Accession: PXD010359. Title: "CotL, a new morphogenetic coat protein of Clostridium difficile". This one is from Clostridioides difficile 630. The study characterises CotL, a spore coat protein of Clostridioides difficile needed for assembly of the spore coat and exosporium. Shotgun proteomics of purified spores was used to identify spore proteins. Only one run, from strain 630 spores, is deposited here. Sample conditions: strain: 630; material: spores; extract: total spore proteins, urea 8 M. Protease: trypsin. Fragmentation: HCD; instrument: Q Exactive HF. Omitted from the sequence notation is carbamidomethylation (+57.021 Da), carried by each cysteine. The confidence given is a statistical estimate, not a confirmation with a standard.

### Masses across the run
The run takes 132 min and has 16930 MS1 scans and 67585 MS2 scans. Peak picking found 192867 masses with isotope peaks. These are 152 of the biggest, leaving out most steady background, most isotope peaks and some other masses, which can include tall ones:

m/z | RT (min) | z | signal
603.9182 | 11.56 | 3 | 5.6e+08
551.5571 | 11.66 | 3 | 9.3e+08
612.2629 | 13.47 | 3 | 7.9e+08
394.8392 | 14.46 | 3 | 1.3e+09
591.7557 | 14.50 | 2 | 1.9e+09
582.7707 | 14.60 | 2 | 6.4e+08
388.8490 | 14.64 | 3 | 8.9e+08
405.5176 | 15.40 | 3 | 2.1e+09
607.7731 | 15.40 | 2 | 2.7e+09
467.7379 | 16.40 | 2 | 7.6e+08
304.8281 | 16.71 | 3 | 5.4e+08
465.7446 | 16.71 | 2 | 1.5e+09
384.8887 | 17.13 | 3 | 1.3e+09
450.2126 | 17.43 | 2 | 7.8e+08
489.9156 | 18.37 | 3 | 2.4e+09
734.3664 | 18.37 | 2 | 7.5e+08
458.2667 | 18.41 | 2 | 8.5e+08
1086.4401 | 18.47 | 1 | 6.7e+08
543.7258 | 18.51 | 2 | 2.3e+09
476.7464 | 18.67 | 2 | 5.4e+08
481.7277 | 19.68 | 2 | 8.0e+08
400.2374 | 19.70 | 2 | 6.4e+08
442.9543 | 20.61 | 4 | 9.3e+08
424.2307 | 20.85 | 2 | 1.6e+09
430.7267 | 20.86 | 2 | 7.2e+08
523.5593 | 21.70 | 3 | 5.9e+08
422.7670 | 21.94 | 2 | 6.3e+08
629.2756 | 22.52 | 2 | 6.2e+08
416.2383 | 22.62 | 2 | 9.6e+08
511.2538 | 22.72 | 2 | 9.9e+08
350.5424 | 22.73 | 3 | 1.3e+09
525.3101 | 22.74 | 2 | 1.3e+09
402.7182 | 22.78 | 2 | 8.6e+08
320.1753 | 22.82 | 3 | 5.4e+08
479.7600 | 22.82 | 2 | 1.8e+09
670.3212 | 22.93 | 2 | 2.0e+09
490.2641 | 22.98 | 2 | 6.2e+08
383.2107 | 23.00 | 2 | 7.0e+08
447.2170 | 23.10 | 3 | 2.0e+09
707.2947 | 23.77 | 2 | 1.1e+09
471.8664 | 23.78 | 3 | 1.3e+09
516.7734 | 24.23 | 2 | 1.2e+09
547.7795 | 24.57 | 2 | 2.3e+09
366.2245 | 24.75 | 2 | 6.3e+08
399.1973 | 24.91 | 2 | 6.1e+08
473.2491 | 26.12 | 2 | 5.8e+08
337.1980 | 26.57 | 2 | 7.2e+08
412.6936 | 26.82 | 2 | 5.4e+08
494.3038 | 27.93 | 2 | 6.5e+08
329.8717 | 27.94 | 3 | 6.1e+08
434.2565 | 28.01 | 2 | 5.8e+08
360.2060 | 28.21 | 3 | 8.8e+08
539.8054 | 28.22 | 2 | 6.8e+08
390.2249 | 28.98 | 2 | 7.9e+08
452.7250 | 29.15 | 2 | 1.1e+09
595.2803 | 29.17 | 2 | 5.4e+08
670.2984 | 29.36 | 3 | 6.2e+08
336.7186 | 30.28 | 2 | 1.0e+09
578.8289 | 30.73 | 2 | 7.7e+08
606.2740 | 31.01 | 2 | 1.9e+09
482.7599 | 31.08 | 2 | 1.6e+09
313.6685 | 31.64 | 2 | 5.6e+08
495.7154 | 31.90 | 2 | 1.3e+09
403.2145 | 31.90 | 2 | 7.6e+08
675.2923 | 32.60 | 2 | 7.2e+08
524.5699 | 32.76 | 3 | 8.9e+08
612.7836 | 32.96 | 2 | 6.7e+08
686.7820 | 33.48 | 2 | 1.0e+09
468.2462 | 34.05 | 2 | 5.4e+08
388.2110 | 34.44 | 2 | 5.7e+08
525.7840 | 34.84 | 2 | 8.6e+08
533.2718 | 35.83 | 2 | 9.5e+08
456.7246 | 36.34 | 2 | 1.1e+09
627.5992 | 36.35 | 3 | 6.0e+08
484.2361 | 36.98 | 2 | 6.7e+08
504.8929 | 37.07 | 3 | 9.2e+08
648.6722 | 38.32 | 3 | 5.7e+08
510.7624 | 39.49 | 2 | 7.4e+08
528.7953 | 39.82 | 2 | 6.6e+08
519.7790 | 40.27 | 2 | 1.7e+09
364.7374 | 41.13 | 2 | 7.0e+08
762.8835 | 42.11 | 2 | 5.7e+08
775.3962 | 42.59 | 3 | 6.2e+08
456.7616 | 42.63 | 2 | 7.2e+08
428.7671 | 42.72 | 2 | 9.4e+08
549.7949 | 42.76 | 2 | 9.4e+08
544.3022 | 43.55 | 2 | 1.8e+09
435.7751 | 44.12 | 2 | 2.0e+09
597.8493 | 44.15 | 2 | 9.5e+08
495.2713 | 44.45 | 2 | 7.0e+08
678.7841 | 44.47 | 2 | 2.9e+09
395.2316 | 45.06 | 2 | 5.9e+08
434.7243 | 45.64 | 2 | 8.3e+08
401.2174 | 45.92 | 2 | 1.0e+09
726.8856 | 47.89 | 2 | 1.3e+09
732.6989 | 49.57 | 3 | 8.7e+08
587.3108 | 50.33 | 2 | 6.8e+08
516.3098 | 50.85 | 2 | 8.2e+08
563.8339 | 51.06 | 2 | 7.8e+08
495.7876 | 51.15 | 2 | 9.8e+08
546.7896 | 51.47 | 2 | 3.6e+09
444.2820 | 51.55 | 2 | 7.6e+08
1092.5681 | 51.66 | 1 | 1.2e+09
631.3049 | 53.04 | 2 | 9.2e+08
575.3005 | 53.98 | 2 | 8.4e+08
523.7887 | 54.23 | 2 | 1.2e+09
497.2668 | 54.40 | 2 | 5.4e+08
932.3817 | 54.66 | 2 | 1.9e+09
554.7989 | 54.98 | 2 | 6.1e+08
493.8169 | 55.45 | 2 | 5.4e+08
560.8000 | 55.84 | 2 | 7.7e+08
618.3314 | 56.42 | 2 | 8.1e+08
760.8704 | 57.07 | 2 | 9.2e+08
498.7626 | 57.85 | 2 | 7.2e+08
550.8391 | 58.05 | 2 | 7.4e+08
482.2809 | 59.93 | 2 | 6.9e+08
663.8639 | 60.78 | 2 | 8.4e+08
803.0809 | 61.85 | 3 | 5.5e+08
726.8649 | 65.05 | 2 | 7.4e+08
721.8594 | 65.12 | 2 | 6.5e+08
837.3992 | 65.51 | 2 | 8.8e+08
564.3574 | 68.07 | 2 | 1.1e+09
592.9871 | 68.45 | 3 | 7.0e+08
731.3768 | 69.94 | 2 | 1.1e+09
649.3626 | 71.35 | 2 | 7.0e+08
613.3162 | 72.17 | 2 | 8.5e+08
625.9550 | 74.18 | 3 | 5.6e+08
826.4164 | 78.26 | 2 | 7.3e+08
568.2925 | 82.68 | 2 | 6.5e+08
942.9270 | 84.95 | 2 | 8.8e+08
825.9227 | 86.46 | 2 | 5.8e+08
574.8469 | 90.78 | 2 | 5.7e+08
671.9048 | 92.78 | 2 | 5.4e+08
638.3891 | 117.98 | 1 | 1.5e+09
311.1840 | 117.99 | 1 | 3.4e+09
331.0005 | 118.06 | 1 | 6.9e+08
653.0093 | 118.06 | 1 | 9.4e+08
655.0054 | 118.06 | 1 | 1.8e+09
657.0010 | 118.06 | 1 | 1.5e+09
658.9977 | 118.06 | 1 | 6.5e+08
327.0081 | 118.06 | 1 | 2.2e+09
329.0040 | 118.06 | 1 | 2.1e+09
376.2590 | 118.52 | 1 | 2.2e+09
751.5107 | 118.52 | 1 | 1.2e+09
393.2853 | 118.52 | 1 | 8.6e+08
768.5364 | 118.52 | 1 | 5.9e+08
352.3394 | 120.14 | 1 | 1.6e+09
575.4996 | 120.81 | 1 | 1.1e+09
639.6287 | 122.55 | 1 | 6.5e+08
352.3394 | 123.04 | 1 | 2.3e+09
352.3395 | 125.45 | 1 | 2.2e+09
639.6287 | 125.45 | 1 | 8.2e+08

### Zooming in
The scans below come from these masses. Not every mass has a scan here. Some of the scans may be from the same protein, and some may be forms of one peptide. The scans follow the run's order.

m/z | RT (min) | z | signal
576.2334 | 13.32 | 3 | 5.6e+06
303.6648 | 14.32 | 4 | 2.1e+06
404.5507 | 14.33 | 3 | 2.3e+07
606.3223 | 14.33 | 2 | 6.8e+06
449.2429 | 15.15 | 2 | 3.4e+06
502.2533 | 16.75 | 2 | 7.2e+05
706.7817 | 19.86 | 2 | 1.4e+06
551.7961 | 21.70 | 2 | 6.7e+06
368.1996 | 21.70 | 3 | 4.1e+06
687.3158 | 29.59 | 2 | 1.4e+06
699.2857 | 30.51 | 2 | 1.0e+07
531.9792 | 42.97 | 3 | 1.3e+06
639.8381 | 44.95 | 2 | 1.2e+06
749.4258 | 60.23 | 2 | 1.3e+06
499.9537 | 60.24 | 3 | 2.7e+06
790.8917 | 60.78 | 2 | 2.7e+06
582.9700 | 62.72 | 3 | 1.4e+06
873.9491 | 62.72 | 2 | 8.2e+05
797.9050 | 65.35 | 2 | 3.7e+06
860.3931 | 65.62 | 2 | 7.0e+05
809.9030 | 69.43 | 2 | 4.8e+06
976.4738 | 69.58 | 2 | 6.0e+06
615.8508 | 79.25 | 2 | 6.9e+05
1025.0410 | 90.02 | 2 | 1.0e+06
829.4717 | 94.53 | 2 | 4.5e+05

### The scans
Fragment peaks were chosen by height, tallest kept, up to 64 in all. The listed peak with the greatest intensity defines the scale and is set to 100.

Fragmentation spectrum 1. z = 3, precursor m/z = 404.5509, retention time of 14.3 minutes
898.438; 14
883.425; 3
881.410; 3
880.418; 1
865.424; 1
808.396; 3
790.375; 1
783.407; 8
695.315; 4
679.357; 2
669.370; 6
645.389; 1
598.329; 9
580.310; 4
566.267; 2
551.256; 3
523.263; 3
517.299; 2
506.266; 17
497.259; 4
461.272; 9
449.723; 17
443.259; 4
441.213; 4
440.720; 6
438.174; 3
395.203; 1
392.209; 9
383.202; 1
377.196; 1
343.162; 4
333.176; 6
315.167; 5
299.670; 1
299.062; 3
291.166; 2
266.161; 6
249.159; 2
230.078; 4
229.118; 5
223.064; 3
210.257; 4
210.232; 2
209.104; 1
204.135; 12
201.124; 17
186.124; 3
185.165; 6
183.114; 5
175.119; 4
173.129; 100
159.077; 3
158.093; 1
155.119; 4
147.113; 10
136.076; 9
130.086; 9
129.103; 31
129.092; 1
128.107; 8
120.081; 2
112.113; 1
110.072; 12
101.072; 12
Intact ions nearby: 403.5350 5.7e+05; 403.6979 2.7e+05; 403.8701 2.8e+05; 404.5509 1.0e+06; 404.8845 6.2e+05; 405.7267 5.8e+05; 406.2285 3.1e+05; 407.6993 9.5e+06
Peptide: TVIDNAHKEGK - 99%
Ions assigned: 110.072 is imm H, 129.103 is y1-H2O, 130.086 is y1-NH3, 147.113 is y1, 173.129 is a2, 183.114 is b2-H2O, 186.124 is y2-H2O, 201.124 is b2, 204.135 is y2, 209.104 is int(AH), 229.118 is int(ID), 230.078 is int(DN), 266.161 is int(HK), 299.670 is y5²⁺, 315.167 is y3-H2O, 333.176 is y3, 343.162 is int(IDN), 377.196 is int(HKE-H2O), 383.202 is y7-H2O²⁺, 392.209 is y7²⁺, 395.203 is int(HKE), 438.174 is int(DNAH), 440.720 is y8-H2O²⁺, 441.213 is y8-NH3²⁺, 443.259 is y4-H2O, 449.723 is y8²⁺, 461.272 is y4, 497.259 is y9-H2O²⁺, 506.266 is y9²⁺, 598.329 is y5, 669.370 is y6, 783.407 is y7, 880.418 is y8-H2O, 881.410 is y8-NH3, 898.438 is y8

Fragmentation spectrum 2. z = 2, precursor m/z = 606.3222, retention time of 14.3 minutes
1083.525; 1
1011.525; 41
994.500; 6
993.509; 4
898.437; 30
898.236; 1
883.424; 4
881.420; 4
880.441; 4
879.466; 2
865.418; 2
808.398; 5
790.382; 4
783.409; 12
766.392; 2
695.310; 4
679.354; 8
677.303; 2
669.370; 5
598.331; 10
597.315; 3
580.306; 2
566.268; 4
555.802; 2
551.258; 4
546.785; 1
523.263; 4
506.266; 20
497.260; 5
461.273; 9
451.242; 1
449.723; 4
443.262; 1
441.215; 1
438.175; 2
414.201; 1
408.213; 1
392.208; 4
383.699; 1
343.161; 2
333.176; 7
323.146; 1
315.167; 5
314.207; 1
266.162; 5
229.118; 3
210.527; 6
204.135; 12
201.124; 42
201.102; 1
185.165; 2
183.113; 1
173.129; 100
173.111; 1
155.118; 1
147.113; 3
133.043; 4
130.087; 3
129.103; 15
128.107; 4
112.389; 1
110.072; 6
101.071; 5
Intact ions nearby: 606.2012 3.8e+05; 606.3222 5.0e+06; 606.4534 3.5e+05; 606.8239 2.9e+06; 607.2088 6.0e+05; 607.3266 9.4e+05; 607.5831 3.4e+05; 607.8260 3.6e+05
The same neutral mass as scan 1, in a different charge state and at about the same time. The peaks in common include scan 1's y4, y5, y6, y7, y7²⁺, y8, y8²⁺ and y9²⁺.
Peptide: TVIDNAHKEGK - 99%
Ions assigned: 110.072 is imm H, 129.103 is y1-H2O, 130.087 is y1-NH3, 147.113 is y1, 173.129 is a2, 183.113 is b2-H2O, 201.124 is b2, 204.135 is y2, 229.118 is int(ID), 266.162 is int(HK), 314.207 is b3, 315.167 is y3-H2O, 323.146 is int(NAH), 333.176 is y3, 343.161 is int(IDN), 383.699 is y7-NH3²⁺, 392.208 is y7²⁺, 414.201 is int(IDNA), 438.175 is int(DNAH), 441.215 is y8-NH3²⁺, 443.262 is y4-H2O, 449.723 is y8²⁺, 451.242 is int(NAHK), 461.273 is y4, 497.260 is y9-H2O²⁺, 506.266 is y9²⁺, 546.785 is y10-H2O²⁺, 555.802 is y10²⁺, 597.315 is precursor-H2O²⁺, 598.331 is y5, 669.370 is y6, 766.392 is y7-NH3, 783.409 is y7, 879.466 is b8, 880.441 is y8-H2O, 881.420 is y8-NH3, 898.437 is y8, 993.509 is y9-H2O, 994.500 is y9-NH3, 1011.525 is y9

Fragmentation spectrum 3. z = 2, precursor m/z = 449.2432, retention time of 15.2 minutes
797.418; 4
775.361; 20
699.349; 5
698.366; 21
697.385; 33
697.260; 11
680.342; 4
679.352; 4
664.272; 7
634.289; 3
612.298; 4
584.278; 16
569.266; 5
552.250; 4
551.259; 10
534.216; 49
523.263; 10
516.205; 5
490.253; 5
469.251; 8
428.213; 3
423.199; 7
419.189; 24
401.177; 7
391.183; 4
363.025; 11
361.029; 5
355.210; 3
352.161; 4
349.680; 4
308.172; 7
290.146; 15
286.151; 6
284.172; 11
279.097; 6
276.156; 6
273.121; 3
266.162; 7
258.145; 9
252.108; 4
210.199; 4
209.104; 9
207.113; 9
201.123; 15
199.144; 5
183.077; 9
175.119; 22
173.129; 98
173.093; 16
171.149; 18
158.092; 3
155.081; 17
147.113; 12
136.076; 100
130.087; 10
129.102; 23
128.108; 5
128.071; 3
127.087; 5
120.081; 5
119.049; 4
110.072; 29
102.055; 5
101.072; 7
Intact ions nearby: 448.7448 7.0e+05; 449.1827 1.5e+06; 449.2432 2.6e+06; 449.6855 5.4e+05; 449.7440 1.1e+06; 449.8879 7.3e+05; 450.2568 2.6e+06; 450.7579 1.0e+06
Relative to scan 2, this peptide measures about 314.16 Da lighter. Shared peaks include scan 2's b2 and y1. Shifted by that mass: that scan's y5 to 284.172 (y2 here), y6 to 355.210 (y3 here), y7 to 469.251 (y4 here), y8 to 584.278 (y5 here).
Peptide: TVIDNAHK - 99%
Ions assigned: 110.072 is imm H, 129.102 is y1-H2O, 130.087 is y1-NH3, 147.113 is y1, 173.129 is a2, 201.123 is b2, 266.162 is y2-H2O, 284.172 is y2, 355.210 is y3, 469.251 is y4, 584.278 is y5, 679.352 is y6-H2O, 680.342 is y6-NH3

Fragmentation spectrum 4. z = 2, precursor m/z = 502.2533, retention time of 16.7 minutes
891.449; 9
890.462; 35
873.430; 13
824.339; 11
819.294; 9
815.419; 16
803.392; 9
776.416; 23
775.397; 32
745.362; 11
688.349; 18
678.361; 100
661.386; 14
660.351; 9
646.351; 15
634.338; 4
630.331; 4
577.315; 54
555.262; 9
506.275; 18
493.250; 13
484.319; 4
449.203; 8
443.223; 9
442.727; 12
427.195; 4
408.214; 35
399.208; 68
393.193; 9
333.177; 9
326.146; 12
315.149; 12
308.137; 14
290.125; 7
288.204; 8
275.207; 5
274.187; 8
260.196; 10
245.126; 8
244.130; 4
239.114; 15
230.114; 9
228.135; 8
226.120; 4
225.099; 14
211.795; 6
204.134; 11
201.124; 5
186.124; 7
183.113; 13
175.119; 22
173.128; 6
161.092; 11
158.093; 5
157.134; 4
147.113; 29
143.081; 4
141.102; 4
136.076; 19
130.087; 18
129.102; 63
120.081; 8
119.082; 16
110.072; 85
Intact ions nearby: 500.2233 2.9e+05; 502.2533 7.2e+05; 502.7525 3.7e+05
Peptide: TSHTAIMSR - 99%
Ions assigned: 110.072 is imm H, 158.093 is y1-NH3, 161.092 is a2, 175.119 is y1, 225.099 is int(SH), 239.114 is int(HT), 245.126 is y2-NH3, 308.137 is b3-H2O, 326.146 is b3, 393.193 is y3, 399.208 is y7-H2O²⁺, 408.214 is y7²⁺, 427.195 is b4, 442.727 is y8-H2O²⁺, 493.250 is precursor-H2O²⁺, 506.275 is y4, 577.315 is y5, 660.351 is y6-H2O, 678.361 is y6, 815.419 is y7

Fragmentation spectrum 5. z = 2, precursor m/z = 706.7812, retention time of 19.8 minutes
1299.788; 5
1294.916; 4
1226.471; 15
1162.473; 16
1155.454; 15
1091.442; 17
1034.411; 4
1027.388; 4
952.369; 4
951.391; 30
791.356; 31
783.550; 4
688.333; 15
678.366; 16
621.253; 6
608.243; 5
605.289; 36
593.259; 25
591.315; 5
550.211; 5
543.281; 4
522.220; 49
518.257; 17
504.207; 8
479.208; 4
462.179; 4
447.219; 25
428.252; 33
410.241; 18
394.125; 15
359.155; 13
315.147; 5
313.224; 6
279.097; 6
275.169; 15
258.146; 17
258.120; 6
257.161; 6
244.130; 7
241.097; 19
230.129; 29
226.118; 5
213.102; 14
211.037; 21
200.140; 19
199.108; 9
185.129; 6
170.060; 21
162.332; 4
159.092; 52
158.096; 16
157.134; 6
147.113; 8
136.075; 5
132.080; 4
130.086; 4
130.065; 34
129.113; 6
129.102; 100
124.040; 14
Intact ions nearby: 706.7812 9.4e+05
Peptide: WAGM[Oxidation]CGESAGDQK - 99%
Ions assigned: 129.102 is y1-H2O, 130.086 is y1-NH3, 147.113 is y1, 159.092 is imm W, 230.129 is a2, 257.161 is y2-H2O, 258.120 is b2, 258.146 is y2-NH3, 275.169 is y2, 315.147 is b3, 359.155 is y7-NH3²⁺, 447.219 is y4, 462.179 is b4, 518.257 is y5, 605.289 is y6, 791.356 is y8, 951.391 is y9, 1091.442 is y11-CH4SO, 1155.454 is y11, 1162.473 is y12-CH4SO, 1226.471 is y12

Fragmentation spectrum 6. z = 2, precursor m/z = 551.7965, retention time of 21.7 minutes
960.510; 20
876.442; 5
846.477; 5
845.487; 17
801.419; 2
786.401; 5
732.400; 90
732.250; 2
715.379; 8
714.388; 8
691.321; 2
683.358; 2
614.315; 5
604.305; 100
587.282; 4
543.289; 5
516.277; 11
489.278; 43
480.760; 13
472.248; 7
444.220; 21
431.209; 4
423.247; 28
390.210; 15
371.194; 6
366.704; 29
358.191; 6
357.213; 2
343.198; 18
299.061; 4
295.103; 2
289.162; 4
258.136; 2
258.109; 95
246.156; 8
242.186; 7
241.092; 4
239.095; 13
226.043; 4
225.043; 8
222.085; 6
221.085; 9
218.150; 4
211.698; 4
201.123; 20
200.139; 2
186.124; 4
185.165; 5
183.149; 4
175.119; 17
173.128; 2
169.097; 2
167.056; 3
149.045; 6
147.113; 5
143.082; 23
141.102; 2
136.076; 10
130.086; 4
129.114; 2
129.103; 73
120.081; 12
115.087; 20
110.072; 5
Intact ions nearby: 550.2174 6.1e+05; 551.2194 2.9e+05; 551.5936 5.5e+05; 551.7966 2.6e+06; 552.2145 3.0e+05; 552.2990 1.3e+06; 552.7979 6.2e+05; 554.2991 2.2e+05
Peptide: AADIKDVTNR - 99%
Ions assigned: 115.087 is a2, 129.114 is imm R, 143.082 is b2, 173.128 is int(VT-CO), 175.119 is y1, 201.123 is int(VT), 242.186 is int(IK), 258.109 is b3, 289.162 is y2, 343.198 is a4, 357.213 is int(DIK), 358.191 is y6-NH3²⁺, 366.704 is y6²⁺, 371.194 is b4, 390.210 is y3, 423.247 is y7²⁺, 472.248 is y4-NH3, 480.760 is y8²⁺, 489.278 is y4, 516.277 is y9²⁺, 543.289 is precursor-NH3²⁺, 587.282 is y5-NH3, 604.305 is y5, 614.315 is b6, 714.388 is y6-H2O, 715.379 is y6-NH3, 732.400 is y6, 845.487 is y7, 960.510 is y8

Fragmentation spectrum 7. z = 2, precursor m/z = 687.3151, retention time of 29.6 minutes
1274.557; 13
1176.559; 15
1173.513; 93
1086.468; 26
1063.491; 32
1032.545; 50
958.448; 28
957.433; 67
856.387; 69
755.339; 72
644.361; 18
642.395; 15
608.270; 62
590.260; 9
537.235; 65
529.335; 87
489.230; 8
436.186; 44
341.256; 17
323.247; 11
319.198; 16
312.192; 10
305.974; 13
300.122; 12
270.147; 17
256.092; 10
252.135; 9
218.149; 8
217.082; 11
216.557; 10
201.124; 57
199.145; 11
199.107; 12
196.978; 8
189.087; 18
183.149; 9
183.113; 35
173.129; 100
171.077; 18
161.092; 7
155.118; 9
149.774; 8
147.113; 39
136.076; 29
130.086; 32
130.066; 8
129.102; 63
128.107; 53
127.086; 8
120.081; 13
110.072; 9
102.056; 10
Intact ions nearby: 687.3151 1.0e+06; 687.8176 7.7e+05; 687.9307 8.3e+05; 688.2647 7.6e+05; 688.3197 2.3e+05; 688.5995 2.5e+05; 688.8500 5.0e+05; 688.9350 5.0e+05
Peptide: VTSETTFATCEK - 99%
Ions assigned: 102.056 is imm E, 120.081 is imm F, 129.102 is y1-H2O, 130.086 is y1-NH3, 147.113 is y1, 161.092 is int(TS-CO), 171.077 is int(TS-H2O), 173.129 is a2, 183.113 is b2-H2O, 189.087 is int(TS), 201.124 is b2, 217.082 is int(SE), 270.147 is b3-H2O, 436.186 is y3, 537.235 is y4, 590.260 is y5-H2O, 608.270 is y5, 755.339 is y6, 856.387 is y7, 957.433 is y8, 1086.468 is y9, 1173.513 is y10, 1274.557 is y11

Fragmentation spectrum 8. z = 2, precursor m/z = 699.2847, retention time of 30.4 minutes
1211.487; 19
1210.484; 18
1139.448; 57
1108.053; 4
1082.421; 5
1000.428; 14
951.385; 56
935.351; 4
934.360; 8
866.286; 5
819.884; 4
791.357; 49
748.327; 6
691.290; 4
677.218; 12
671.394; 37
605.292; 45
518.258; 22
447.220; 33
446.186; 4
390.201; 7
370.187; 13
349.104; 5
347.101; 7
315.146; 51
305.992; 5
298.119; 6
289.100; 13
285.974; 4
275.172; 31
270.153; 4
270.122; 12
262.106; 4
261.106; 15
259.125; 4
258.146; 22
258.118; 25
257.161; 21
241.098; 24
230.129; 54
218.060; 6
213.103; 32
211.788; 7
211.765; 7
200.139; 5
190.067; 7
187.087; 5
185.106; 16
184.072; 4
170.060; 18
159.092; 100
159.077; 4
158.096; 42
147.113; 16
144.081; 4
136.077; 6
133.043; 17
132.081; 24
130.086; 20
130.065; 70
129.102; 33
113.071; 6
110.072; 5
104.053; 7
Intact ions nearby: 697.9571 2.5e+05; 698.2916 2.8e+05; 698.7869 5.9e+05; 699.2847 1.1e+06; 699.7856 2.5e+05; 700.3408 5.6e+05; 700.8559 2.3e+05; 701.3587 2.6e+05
Peptide: WAGMCGESAGDQK as its M+1 isotope - 99%
Ions assigned: 104.053 is imm M, 129.102 is y1-H2O, 130.086 is y1-NH3, 133.043 is imm C(cam), 147.113 is y1, 159.077 is int(SA), 159.092 is imm W, 218.060 is int(CG), 230.129 is a2, 257.161 is y2-H2O, 258.146 is y2-NH3, 275.172 is y2, 315.146 is b3, 347.101 is int(CGE), 390.201 is y3, 446.186 is b4, 447.220 is y4, 518.258 is y5, 605.292 is y6, 791.357 is y8, 934.360 is y9-NH3, 951.385 is y9, 1082.421 is y10, 1139.448 is y11, 1210.484 is y12, 1211.487 is y12 13C

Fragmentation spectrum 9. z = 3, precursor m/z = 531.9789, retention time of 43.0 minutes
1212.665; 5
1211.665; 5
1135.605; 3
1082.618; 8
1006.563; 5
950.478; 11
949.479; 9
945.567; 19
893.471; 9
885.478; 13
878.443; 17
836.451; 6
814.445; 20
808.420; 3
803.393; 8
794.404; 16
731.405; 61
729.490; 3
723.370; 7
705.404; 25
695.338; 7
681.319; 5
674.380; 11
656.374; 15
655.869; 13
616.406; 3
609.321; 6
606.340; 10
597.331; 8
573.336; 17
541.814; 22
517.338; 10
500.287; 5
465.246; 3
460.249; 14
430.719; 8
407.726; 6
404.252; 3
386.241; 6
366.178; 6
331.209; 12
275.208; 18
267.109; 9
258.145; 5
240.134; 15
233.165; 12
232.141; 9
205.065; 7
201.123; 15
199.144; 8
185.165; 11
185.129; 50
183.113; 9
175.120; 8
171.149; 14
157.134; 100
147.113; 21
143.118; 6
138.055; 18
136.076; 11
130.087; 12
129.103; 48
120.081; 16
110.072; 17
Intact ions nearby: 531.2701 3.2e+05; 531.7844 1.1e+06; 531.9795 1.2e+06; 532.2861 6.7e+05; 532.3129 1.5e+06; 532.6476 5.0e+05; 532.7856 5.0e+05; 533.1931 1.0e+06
Peptide: ALVVEHSELVIEKK - 99%
Ions assigned: 110.072 is imm H, 129.103 is y1-H2O, 130.087 is y1-NH3, 147.113 is y1, 157.134 is a2, 171.149 is int(VV-CO), 185.129 is b2, 199.144 is int(VV), 240.134 is int(EK-H2O), 258.145 is int(EK), 267.109 is int(EH), 275.208 is y2, 366.178 is int(VEH), 386.241 is y3-H2O, 404.252 is y3, 465.246 is int(VVEH), 517.338 is y4, 541.814 is y9²⁺, 597.331 is y10-H2O²⁺, 606.340 is y10²⁺, 616.406 is y5, 655.869 is y11²⁺, 656.374 is y11²⁺ 13C, 705.404 is y12²⁺, 729.490 is y6, 945.567 is y8, 1082.618 is y9, 1211.665 is y10, 1212.665 is y10 13C

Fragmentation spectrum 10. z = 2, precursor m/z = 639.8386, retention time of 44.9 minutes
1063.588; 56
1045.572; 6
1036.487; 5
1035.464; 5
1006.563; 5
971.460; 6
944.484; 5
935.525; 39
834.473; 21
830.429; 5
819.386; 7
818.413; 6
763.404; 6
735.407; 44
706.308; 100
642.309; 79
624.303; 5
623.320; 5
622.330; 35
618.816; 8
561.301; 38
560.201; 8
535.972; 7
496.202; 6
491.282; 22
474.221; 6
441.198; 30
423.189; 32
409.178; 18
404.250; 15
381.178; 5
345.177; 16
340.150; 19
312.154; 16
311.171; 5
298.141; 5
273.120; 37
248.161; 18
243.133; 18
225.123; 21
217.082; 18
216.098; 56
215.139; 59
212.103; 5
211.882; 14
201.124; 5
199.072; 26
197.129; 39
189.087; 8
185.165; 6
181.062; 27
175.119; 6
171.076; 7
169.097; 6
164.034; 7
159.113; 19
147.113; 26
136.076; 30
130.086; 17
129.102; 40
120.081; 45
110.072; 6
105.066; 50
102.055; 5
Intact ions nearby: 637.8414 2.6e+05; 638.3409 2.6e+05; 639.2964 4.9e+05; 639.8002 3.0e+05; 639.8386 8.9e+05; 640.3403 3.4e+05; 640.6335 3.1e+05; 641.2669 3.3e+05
Peptide: SQGATVIMSGVTK - 99%
Ions assigned: 129.102 is y1-H2O, 130.086 is y1-NH3, 147.113 is y1, 199.072 is b2-NH3, 216.098 is b2, 248.161 is y2, 273.120 is b3, 345.177 is int(SGVT), 404.250 is y4, 491.282 is y5, 622.330 is y6, 735.407 is y7, 834.473 is y8, 935.525 is y9, 1006.563 is y10, 1045.572 is y11-H2O, 1063.588 is y11

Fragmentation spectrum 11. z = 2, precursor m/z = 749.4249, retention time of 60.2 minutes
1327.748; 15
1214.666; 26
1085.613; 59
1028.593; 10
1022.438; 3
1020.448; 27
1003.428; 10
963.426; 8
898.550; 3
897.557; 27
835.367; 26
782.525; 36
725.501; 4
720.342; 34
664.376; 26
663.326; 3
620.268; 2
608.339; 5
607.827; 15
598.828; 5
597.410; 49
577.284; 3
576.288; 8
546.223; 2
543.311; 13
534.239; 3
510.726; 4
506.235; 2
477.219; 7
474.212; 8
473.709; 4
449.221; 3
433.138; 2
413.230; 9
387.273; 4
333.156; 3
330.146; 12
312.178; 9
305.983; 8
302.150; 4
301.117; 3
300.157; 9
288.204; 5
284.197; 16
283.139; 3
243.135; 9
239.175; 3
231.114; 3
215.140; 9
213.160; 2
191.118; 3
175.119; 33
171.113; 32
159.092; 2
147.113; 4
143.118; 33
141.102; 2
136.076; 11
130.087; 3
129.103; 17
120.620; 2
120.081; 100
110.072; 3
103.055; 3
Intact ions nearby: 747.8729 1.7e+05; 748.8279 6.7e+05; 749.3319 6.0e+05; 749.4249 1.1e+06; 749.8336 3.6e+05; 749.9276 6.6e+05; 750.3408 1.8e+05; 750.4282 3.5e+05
Peptide: AVLEGMDGKPIVIR - 99%
Ions assigned: 143.118 is a2, 171.113 is b2, 175.119 is y1, 213.160 is int(VL), 215.140 is int(LE-CO), 243.135 is int(LE), 284.197 is b3, 288.204 is y2, 300.157 is int(LEG), 387.273 is y3, 433.138 is int(EGMD), 543.311 is y10²⁺, 597.410 is y5, 598.828 is y11-H2O²⁺, 607.827 is y11²⁺, 664.376 is y12²⁺, 725.501 is y6, 782.525 is y7, 897.557 is y8, 1028.593 is y9, 1085.613 is y10, 1214.666 is y11, 1327.748 is y12

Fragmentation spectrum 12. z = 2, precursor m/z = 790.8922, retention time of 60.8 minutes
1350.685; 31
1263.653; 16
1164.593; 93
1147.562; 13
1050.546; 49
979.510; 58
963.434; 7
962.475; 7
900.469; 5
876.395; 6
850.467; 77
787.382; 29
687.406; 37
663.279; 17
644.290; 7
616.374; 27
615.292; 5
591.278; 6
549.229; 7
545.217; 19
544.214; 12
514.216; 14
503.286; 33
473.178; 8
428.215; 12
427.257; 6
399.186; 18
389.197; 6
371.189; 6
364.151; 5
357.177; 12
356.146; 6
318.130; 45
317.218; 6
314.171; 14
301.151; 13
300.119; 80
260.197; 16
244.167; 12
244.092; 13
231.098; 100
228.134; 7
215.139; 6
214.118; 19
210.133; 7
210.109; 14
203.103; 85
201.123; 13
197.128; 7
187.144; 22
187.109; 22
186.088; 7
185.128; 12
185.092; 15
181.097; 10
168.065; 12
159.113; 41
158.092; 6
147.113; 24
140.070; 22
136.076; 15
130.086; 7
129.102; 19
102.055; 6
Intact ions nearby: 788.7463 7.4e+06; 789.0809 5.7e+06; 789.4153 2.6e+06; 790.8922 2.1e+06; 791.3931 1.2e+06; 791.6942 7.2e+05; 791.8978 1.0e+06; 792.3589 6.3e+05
Peptide: TESVNAEYALNEIK - 99%
Ions assigned: 102.055 is imm E, 129.102 is y1-H2O, 130.086 is y1-NH3, 136.076 is imm Y, 147.113 is y1, 158.092 is int(NA-CO), 159.113 is int(SV-CO), 185.128 is int(AL), 186.088 is int(NA), 187.109 is int(SV), 203.103 is a2, 214.118 is int(VN), 228.134 is int(LN), 231.098 is b2, 244.092 is int(NE), 260.197 is y2, 300.119 is b3-H2O, 301.151 is int(SVN), 318.130 is b3, 357.177 is int(LNE), 364.151 is int(AEY), 399.186 is b4-H2O, 428.215 is int(ALNE), 503.286 is y4, 514.216 is b5-NH3, 616.374 is y5, 687.406 is y6, 850.467 is y7, 962.475 is y8-NH3, 979.510 is y8, 1050.546 is y9, 1147.562 is y10-NH3, 1164.593 is y10, 1263.653 is y11, 1350.685 is y12

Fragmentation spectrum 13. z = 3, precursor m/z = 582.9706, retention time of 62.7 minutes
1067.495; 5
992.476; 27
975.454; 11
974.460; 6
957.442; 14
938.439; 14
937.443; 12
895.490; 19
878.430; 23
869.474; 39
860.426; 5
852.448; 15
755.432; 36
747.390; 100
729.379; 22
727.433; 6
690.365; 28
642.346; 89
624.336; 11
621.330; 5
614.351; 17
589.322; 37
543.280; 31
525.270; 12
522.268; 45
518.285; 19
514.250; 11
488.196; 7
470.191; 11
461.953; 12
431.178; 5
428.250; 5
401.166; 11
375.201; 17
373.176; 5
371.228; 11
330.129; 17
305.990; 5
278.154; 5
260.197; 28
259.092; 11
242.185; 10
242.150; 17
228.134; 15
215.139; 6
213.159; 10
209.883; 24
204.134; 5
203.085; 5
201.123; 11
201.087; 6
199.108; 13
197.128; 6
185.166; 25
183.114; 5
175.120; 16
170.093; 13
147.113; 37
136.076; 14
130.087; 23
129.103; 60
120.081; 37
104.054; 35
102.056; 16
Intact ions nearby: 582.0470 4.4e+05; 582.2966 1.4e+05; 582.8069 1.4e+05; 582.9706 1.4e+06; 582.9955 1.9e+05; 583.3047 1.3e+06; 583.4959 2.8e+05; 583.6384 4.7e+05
Peptide: KLADDVLNMGTAEEIK - 99%
Ions assigned: 102.056 is imm E, 104.054 is imm M, 129.103 is y1-H2O, 130.087 is y1-NH3, 147.113 is y1, 185.166 is int(VL-CO), 201.087 is int(AE), 213.159 is int(VL), 228.134 is int(LN), 242.185 is b2, 259.092 is int(EE), 260.197 is y2, 330.129 is int(DDV), 371.228 is y3-H2O, 401.166 is int(ADDV), 428.250 is b4, 431.178 is int(TAEE), 518.285 is y4, 525.270 is b5-H2O, 543.280 is b5, 589.322 is y5, 614.351 is a6, 624.336 is b6-H2O, 642.346 is b6, 690.365 is y6, 727.433 is a7, 729.379 is y7-H2O, 747.390 is y7, 755.432 is b7, 852.448 is b8-NH3, 860.426 is y8-H2O, 869.474 is b8, 878.430 is y8, 974.460 is y9-H2O, 975.454 is y9-NH3, 992.476 is y9

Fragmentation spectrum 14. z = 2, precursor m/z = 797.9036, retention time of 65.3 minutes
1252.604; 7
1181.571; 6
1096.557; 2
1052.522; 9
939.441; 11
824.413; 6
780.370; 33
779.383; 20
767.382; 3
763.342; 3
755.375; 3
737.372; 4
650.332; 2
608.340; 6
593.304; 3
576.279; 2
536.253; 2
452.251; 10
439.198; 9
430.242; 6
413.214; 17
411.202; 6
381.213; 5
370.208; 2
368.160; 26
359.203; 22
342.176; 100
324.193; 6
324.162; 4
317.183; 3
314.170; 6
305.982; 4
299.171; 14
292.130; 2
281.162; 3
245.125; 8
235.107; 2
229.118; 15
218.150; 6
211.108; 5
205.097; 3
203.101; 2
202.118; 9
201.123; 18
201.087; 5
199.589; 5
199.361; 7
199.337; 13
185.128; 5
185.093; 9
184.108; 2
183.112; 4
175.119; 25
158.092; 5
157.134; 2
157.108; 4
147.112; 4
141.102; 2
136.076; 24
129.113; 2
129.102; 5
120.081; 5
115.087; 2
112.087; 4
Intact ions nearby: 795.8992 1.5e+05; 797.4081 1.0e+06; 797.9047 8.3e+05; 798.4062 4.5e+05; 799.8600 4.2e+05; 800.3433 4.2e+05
Peptide: EVLAELDSEGVAYAK as its M+1 isotope - 99%
Ions assigned: 129.102 is y1-H2O, 136.076 is imm Y, 147.112 is y1, 201.123 is a2, 211.108 is b2-H2O, 218.150 is y2, 229.118 is b2, 314.170 is int(LAE), 324.193 is b3-H2O, 381.213 is y3, 452.251 is y4, 608.340 is y6, 737.372 is y7, 824.413 is y8, 939.441 is y9, 1052.522 is y10, 1181.571 is y11, 1252.604 is y12

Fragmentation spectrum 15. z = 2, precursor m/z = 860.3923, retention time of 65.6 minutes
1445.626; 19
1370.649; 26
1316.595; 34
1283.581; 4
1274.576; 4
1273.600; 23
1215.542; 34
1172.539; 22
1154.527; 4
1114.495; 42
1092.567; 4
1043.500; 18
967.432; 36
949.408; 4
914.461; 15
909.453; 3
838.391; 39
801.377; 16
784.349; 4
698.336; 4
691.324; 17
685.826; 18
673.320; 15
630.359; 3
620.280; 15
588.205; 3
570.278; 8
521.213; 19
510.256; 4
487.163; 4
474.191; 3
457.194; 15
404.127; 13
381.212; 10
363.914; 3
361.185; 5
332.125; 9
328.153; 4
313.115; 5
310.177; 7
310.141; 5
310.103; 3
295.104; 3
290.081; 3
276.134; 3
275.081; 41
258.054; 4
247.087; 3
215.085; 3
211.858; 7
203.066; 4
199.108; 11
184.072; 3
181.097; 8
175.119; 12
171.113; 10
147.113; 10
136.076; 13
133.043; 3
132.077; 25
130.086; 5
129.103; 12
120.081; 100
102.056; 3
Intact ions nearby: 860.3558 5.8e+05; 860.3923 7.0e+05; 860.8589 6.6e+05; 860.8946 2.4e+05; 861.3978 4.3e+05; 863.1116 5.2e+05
Peptide: DSFPTEEIQYEAYK - 99%
Ions assigned: 102.056 is imm E, 120.081 is imm F, 129.103 is y1-H2O, 130.086 is y1-NH3, 136.076 is imm Y, 147.113 is y1, 203.066 is b2, 310.141 is int(PTE-H2O), 310.177 is y2, 328.153 is int(PTE), 332.125 is b3-H2O, 381.212 is y3, 457.194 is int(PTEE), 510.256 is y4, 570.278 is int(PTEEI), 673.320 is y5, 685.826 is y11²⁺, 698.336 is int(PTEEIQ), 784.349 is y6-NH3, 801.377 is y6, 914.461 is y7, 1043.500 is y8, 1154.527 is y9-H2O, 1172.539 is y9, 1273.600 is y10, 1370.649 is y11
Likely also present: NCETTFEFAVCGER (2+, m/z 860.36): 175.119 is y1, 275.081 is b2, 361.185 is y3, 404.127 is b3, 521.213 is y4, 620.280 is y5, 691.324 is y6, 838.391 is y7, 967.432 is y8, 1114.495 is y9, 1215.542 is y10, 1316.595 is y11

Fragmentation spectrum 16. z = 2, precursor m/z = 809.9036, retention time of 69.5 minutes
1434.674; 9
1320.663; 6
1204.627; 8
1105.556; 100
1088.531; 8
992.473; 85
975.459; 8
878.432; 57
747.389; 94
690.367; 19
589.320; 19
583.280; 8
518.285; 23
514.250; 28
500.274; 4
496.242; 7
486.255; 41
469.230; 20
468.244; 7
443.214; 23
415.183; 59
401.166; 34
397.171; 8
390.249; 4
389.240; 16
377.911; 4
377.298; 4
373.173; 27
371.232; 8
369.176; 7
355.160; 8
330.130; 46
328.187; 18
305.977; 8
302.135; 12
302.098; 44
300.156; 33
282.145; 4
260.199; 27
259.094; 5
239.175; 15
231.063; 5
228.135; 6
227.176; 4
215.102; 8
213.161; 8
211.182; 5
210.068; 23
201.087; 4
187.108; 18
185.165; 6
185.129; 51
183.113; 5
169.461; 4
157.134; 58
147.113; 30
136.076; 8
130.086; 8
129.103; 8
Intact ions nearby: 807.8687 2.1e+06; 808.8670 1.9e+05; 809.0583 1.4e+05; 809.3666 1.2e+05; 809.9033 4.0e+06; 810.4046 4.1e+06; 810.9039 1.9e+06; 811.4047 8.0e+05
Against scan 13, this peptide measures about 128.10 Da lighter. The peaks in common include that scan's y1, y2, y4, y5, y6, y7, y8 and y9. Moved by the same mass: that scan's b4 to 300.156 (b3 here), b5 to 415.183 (b4 here), b6 to 514.250 (b5 here).
Peptide: LADDVLNMGTAEEIK - 99%
Ions assigned: 129.103 is y1-H2O, 130.086 is y1-NH3, 147.113 is y1, 157.134 is a2, 185.129 is b2, 185.165 is int(VL-CO), 187.108 is int(DV-CO), 201.087 is int(AE), 213.161 is int(VL), 215.102 is int(DV), 228.135 is int(LN), 231.063 is int(DD), 259.094 is int(EE), 260.199 is y2, 282.145 is b3-H2O, 300.156 is b3, 302.098 is int(ADD), 302.135 is int(TAE), 328.187 is int(DVL), 330.130 is int(DDV), 371.232 is y3-H2O, 389.240 is y3, 397.171 is b4-H2O, 401.166 is int(ADDV), 415.183 is b4, 443.214 is int(DDVL), 486.255 is a5, 496.242 is b5-H2O, 500.274 is y4-H2O, 514.250 is b5, 518.285 is y4, 589.320 is y5, 690.367 is y6, 747.389 is y7, 878.432 is y8, 992.473 is y9, 1088.531 is y10-NH3, 1105.556 is y10, 1204.627 is y11, 1434.674 is y13

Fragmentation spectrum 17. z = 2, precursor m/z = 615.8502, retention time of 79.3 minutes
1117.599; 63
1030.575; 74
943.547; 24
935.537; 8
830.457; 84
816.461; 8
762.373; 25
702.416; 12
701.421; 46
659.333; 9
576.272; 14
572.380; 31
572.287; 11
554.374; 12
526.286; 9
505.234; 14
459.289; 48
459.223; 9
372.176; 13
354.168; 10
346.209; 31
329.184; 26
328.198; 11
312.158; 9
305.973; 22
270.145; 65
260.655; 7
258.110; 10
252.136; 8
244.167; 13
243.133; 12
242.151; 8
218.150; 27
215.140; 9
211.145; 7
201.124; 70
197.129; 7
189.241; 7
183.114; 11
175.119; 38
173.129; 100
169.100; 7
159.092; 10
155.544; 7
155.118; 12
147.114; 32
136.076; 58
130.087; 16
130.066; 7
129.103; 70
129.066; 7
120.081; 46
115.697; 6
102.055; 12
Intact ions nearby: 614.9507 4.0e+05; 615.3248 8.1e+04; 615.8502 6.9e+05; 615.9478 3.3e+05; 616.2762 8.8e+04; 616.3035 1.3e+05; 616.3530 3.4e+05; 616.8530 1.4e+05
Peptide: ISSLEELLQAK - 99%
Ions assigned: 102.055 is imm E, 129.103 is y1-H2O, 130.087 is y1-NH3, 147.114 is y1, 173.129 is a2, 183.114 is b2-H2O, 201.124 is b2, 215.140 is int(LE-CO), 218.150 is y2, 242.151 is int(LQ), 243.133 is int(LE), 270.145 is b3-H2O, 328.198 is y3-H2O, 329.184 is y3-NH3, 346.209 is y3, 354.168 is int(LEE-H2O), 372.176 is int(LEE), 459.289 is y4, 572.380 is y5, 659.333 is b6, 701.421 is y6, 830.457 is y7, 943.547 is y8, 1030.575 is y9, 1117.599 is y10

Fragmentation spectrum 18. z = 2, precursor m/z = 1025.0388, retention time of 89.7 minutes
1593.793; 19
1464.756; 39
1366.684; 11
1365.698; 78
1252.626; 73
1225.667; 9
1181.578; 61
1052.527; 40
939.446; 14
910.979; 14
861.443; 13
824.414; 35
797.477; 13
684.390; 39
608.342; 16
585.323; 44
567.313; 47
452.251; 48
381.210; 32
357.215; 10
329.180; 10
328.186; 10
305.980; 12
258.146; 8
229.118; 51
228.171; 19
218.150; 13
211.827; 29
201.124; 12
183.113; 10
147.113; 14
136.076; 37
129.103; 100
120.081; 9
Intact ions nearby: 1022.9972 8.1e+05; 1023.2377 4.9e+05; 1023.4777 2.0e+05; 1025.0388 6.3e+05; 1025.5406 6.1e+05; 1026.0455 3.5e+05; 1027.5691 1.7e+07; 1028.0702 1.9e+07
Peptide: EVVKEVLAELDSEGVAYAK - 99%
Ions assigned: 129.103 is y1-H2O, 136.076 is imm Y, 147.113 is y1, 201.124 is a2, 218.150 is y2, 228.171 is int(VK), 229.118 is b2, 258.146 is int(KE), 328.186 is b3, 357.215 is int(VKE), 381.210 is y3, 452.251 is y4, 567.313 is b5-H2O, 585.323 is b5, 608.342 is y6, 684.390 is b6, 797.477 is b7, 824.414 is y8, 861.443 is y16²⁺, 910.979 is y17²⁺, 939.446 is y9, 1052.527 is y10, 1181.578 is y11, 1225.667 is b11, 1365.698 is y13, 1464.756 is y14, 1593.793 is y15

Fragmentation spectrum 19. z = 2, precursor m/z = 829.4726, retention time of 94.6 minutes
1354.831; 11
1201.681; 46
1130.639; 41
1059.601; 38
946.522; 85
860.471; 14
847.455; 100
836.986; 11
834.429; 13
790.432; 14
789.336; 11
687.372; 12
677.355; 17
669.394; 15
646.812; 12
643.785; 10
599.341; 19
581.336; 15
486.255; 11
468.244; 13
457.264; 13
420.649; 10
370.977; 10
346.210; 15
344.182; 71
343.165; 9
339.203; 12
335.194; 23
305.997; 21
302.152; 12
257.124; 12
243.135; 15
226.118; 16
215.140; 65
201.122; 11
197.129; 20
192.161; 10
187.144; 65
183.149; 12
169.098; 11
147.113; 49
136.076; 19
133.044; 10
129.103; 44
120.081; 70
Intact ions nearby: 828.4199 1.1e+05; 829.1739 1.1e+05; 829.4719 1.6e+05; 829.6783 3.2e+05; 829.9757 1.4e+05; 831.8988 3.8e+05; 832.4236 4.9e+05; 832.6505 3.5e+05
Peptide: TLEIAAIVGLNDITSK - 99%
Ions assigned: 129.103 is y1-H2O, 147.113 is y1, 187.144 is a2, 197.129 is b2-H2O, 215.140 is b2, 243.135 is int(LE), 335.194 is y3, 343.165 is int(LND), 344.182 is b3, 457.264 is b4, 581.336 is b6-H2O, 599.341 is b6, 790.432 is y7, 847.455 is y8, 946.522 is y9, 1059.601 is y10, 1130.639 is y11, 1201.681 is y12

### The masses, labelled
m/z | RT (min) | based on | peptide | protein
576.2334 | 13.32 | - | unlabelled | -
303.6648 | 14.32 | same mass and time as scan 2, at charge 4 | TVIDNAHKEGK | ptsI
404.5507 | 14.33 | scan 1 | TVIDNAHKEGK | ptsI
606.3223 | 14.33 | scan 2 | TVIDNAHKEGK | ptsI
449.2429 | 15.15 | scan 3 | TVIDNAHK | ptsI
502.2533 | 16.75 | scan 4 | TSHTAIMSR | ptsI
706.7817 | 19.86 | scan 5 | WAGM[Oxidation]CGESAGDQK | ptsI
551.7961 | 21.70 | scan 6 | AADIKDVTNR | ptsI
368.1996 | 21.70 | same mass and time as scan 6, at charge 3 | AADIKDVTNR | ptsI
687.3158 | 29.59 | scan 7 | VTSETTFATCEK | Sugar-phosphate dehydrogenase (Q185J7)
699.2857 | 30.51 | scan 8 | WAGMCGESAGDQK as its M+1 isotope | ptsI
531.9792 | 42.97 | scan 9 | ALVVEHSELVIEKK | ptsI
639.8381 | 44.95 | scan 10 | SQGATVIMSGVTK | Sugar-phosphate dehydrogenase (Q185J7)
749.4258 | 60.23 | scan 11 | AVLEGMDGKPIVIR | ptsI
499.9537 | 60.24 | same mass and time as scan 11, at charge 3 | AVLEGMDGKPIVIR | ptsI
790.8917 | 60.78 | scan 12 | TESVNAEYALNEIK | ptsI
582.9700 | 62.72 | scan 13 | KLADDVLNMGTAEEIK | ptsI
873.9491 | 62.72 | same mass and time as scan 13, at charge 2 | KLADDVLNMGTAEEIK | ptsI
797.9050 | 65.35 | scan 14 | EVLAELDSEGVAYAK as its M+1 isotope | ptsI
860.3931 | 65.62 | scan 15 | DSFPTEEIQYEAYK | ptsI
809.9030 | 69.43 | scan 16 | LADDVLNMGTAEEIK | ptsI
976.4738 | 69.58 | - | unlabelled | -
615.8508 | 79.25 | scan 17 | ISSLEELLQAK | ptsI
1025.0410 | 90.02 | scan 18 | EVVKEVLAELDSEGVAYAK | ptsI
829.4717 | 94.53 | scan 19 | TLEIAAIVGLNDITSK | ptsI

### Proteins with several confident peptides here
- Scans 1, 2, 3, 4, 5, 6, 8, 9, 11, 12, 13, 14, 15, 16, 17, 18 and 19: 15 peptides of Phosphoenolpyruvate-protein phosphotransferase (ptsI, Q183J1). These scans cover residues 17-30, 94-107, 126-135, 186-210, 304-331, 392-421, 486-509 and 546-561 of its 570 residues.
- Scans 7 and 10: 2 peptides of Sugar-phosphate dehydrogenase (CD630_23230, Q185J7). These scans cover residues 83-94 and 186-198 of its 343 residues.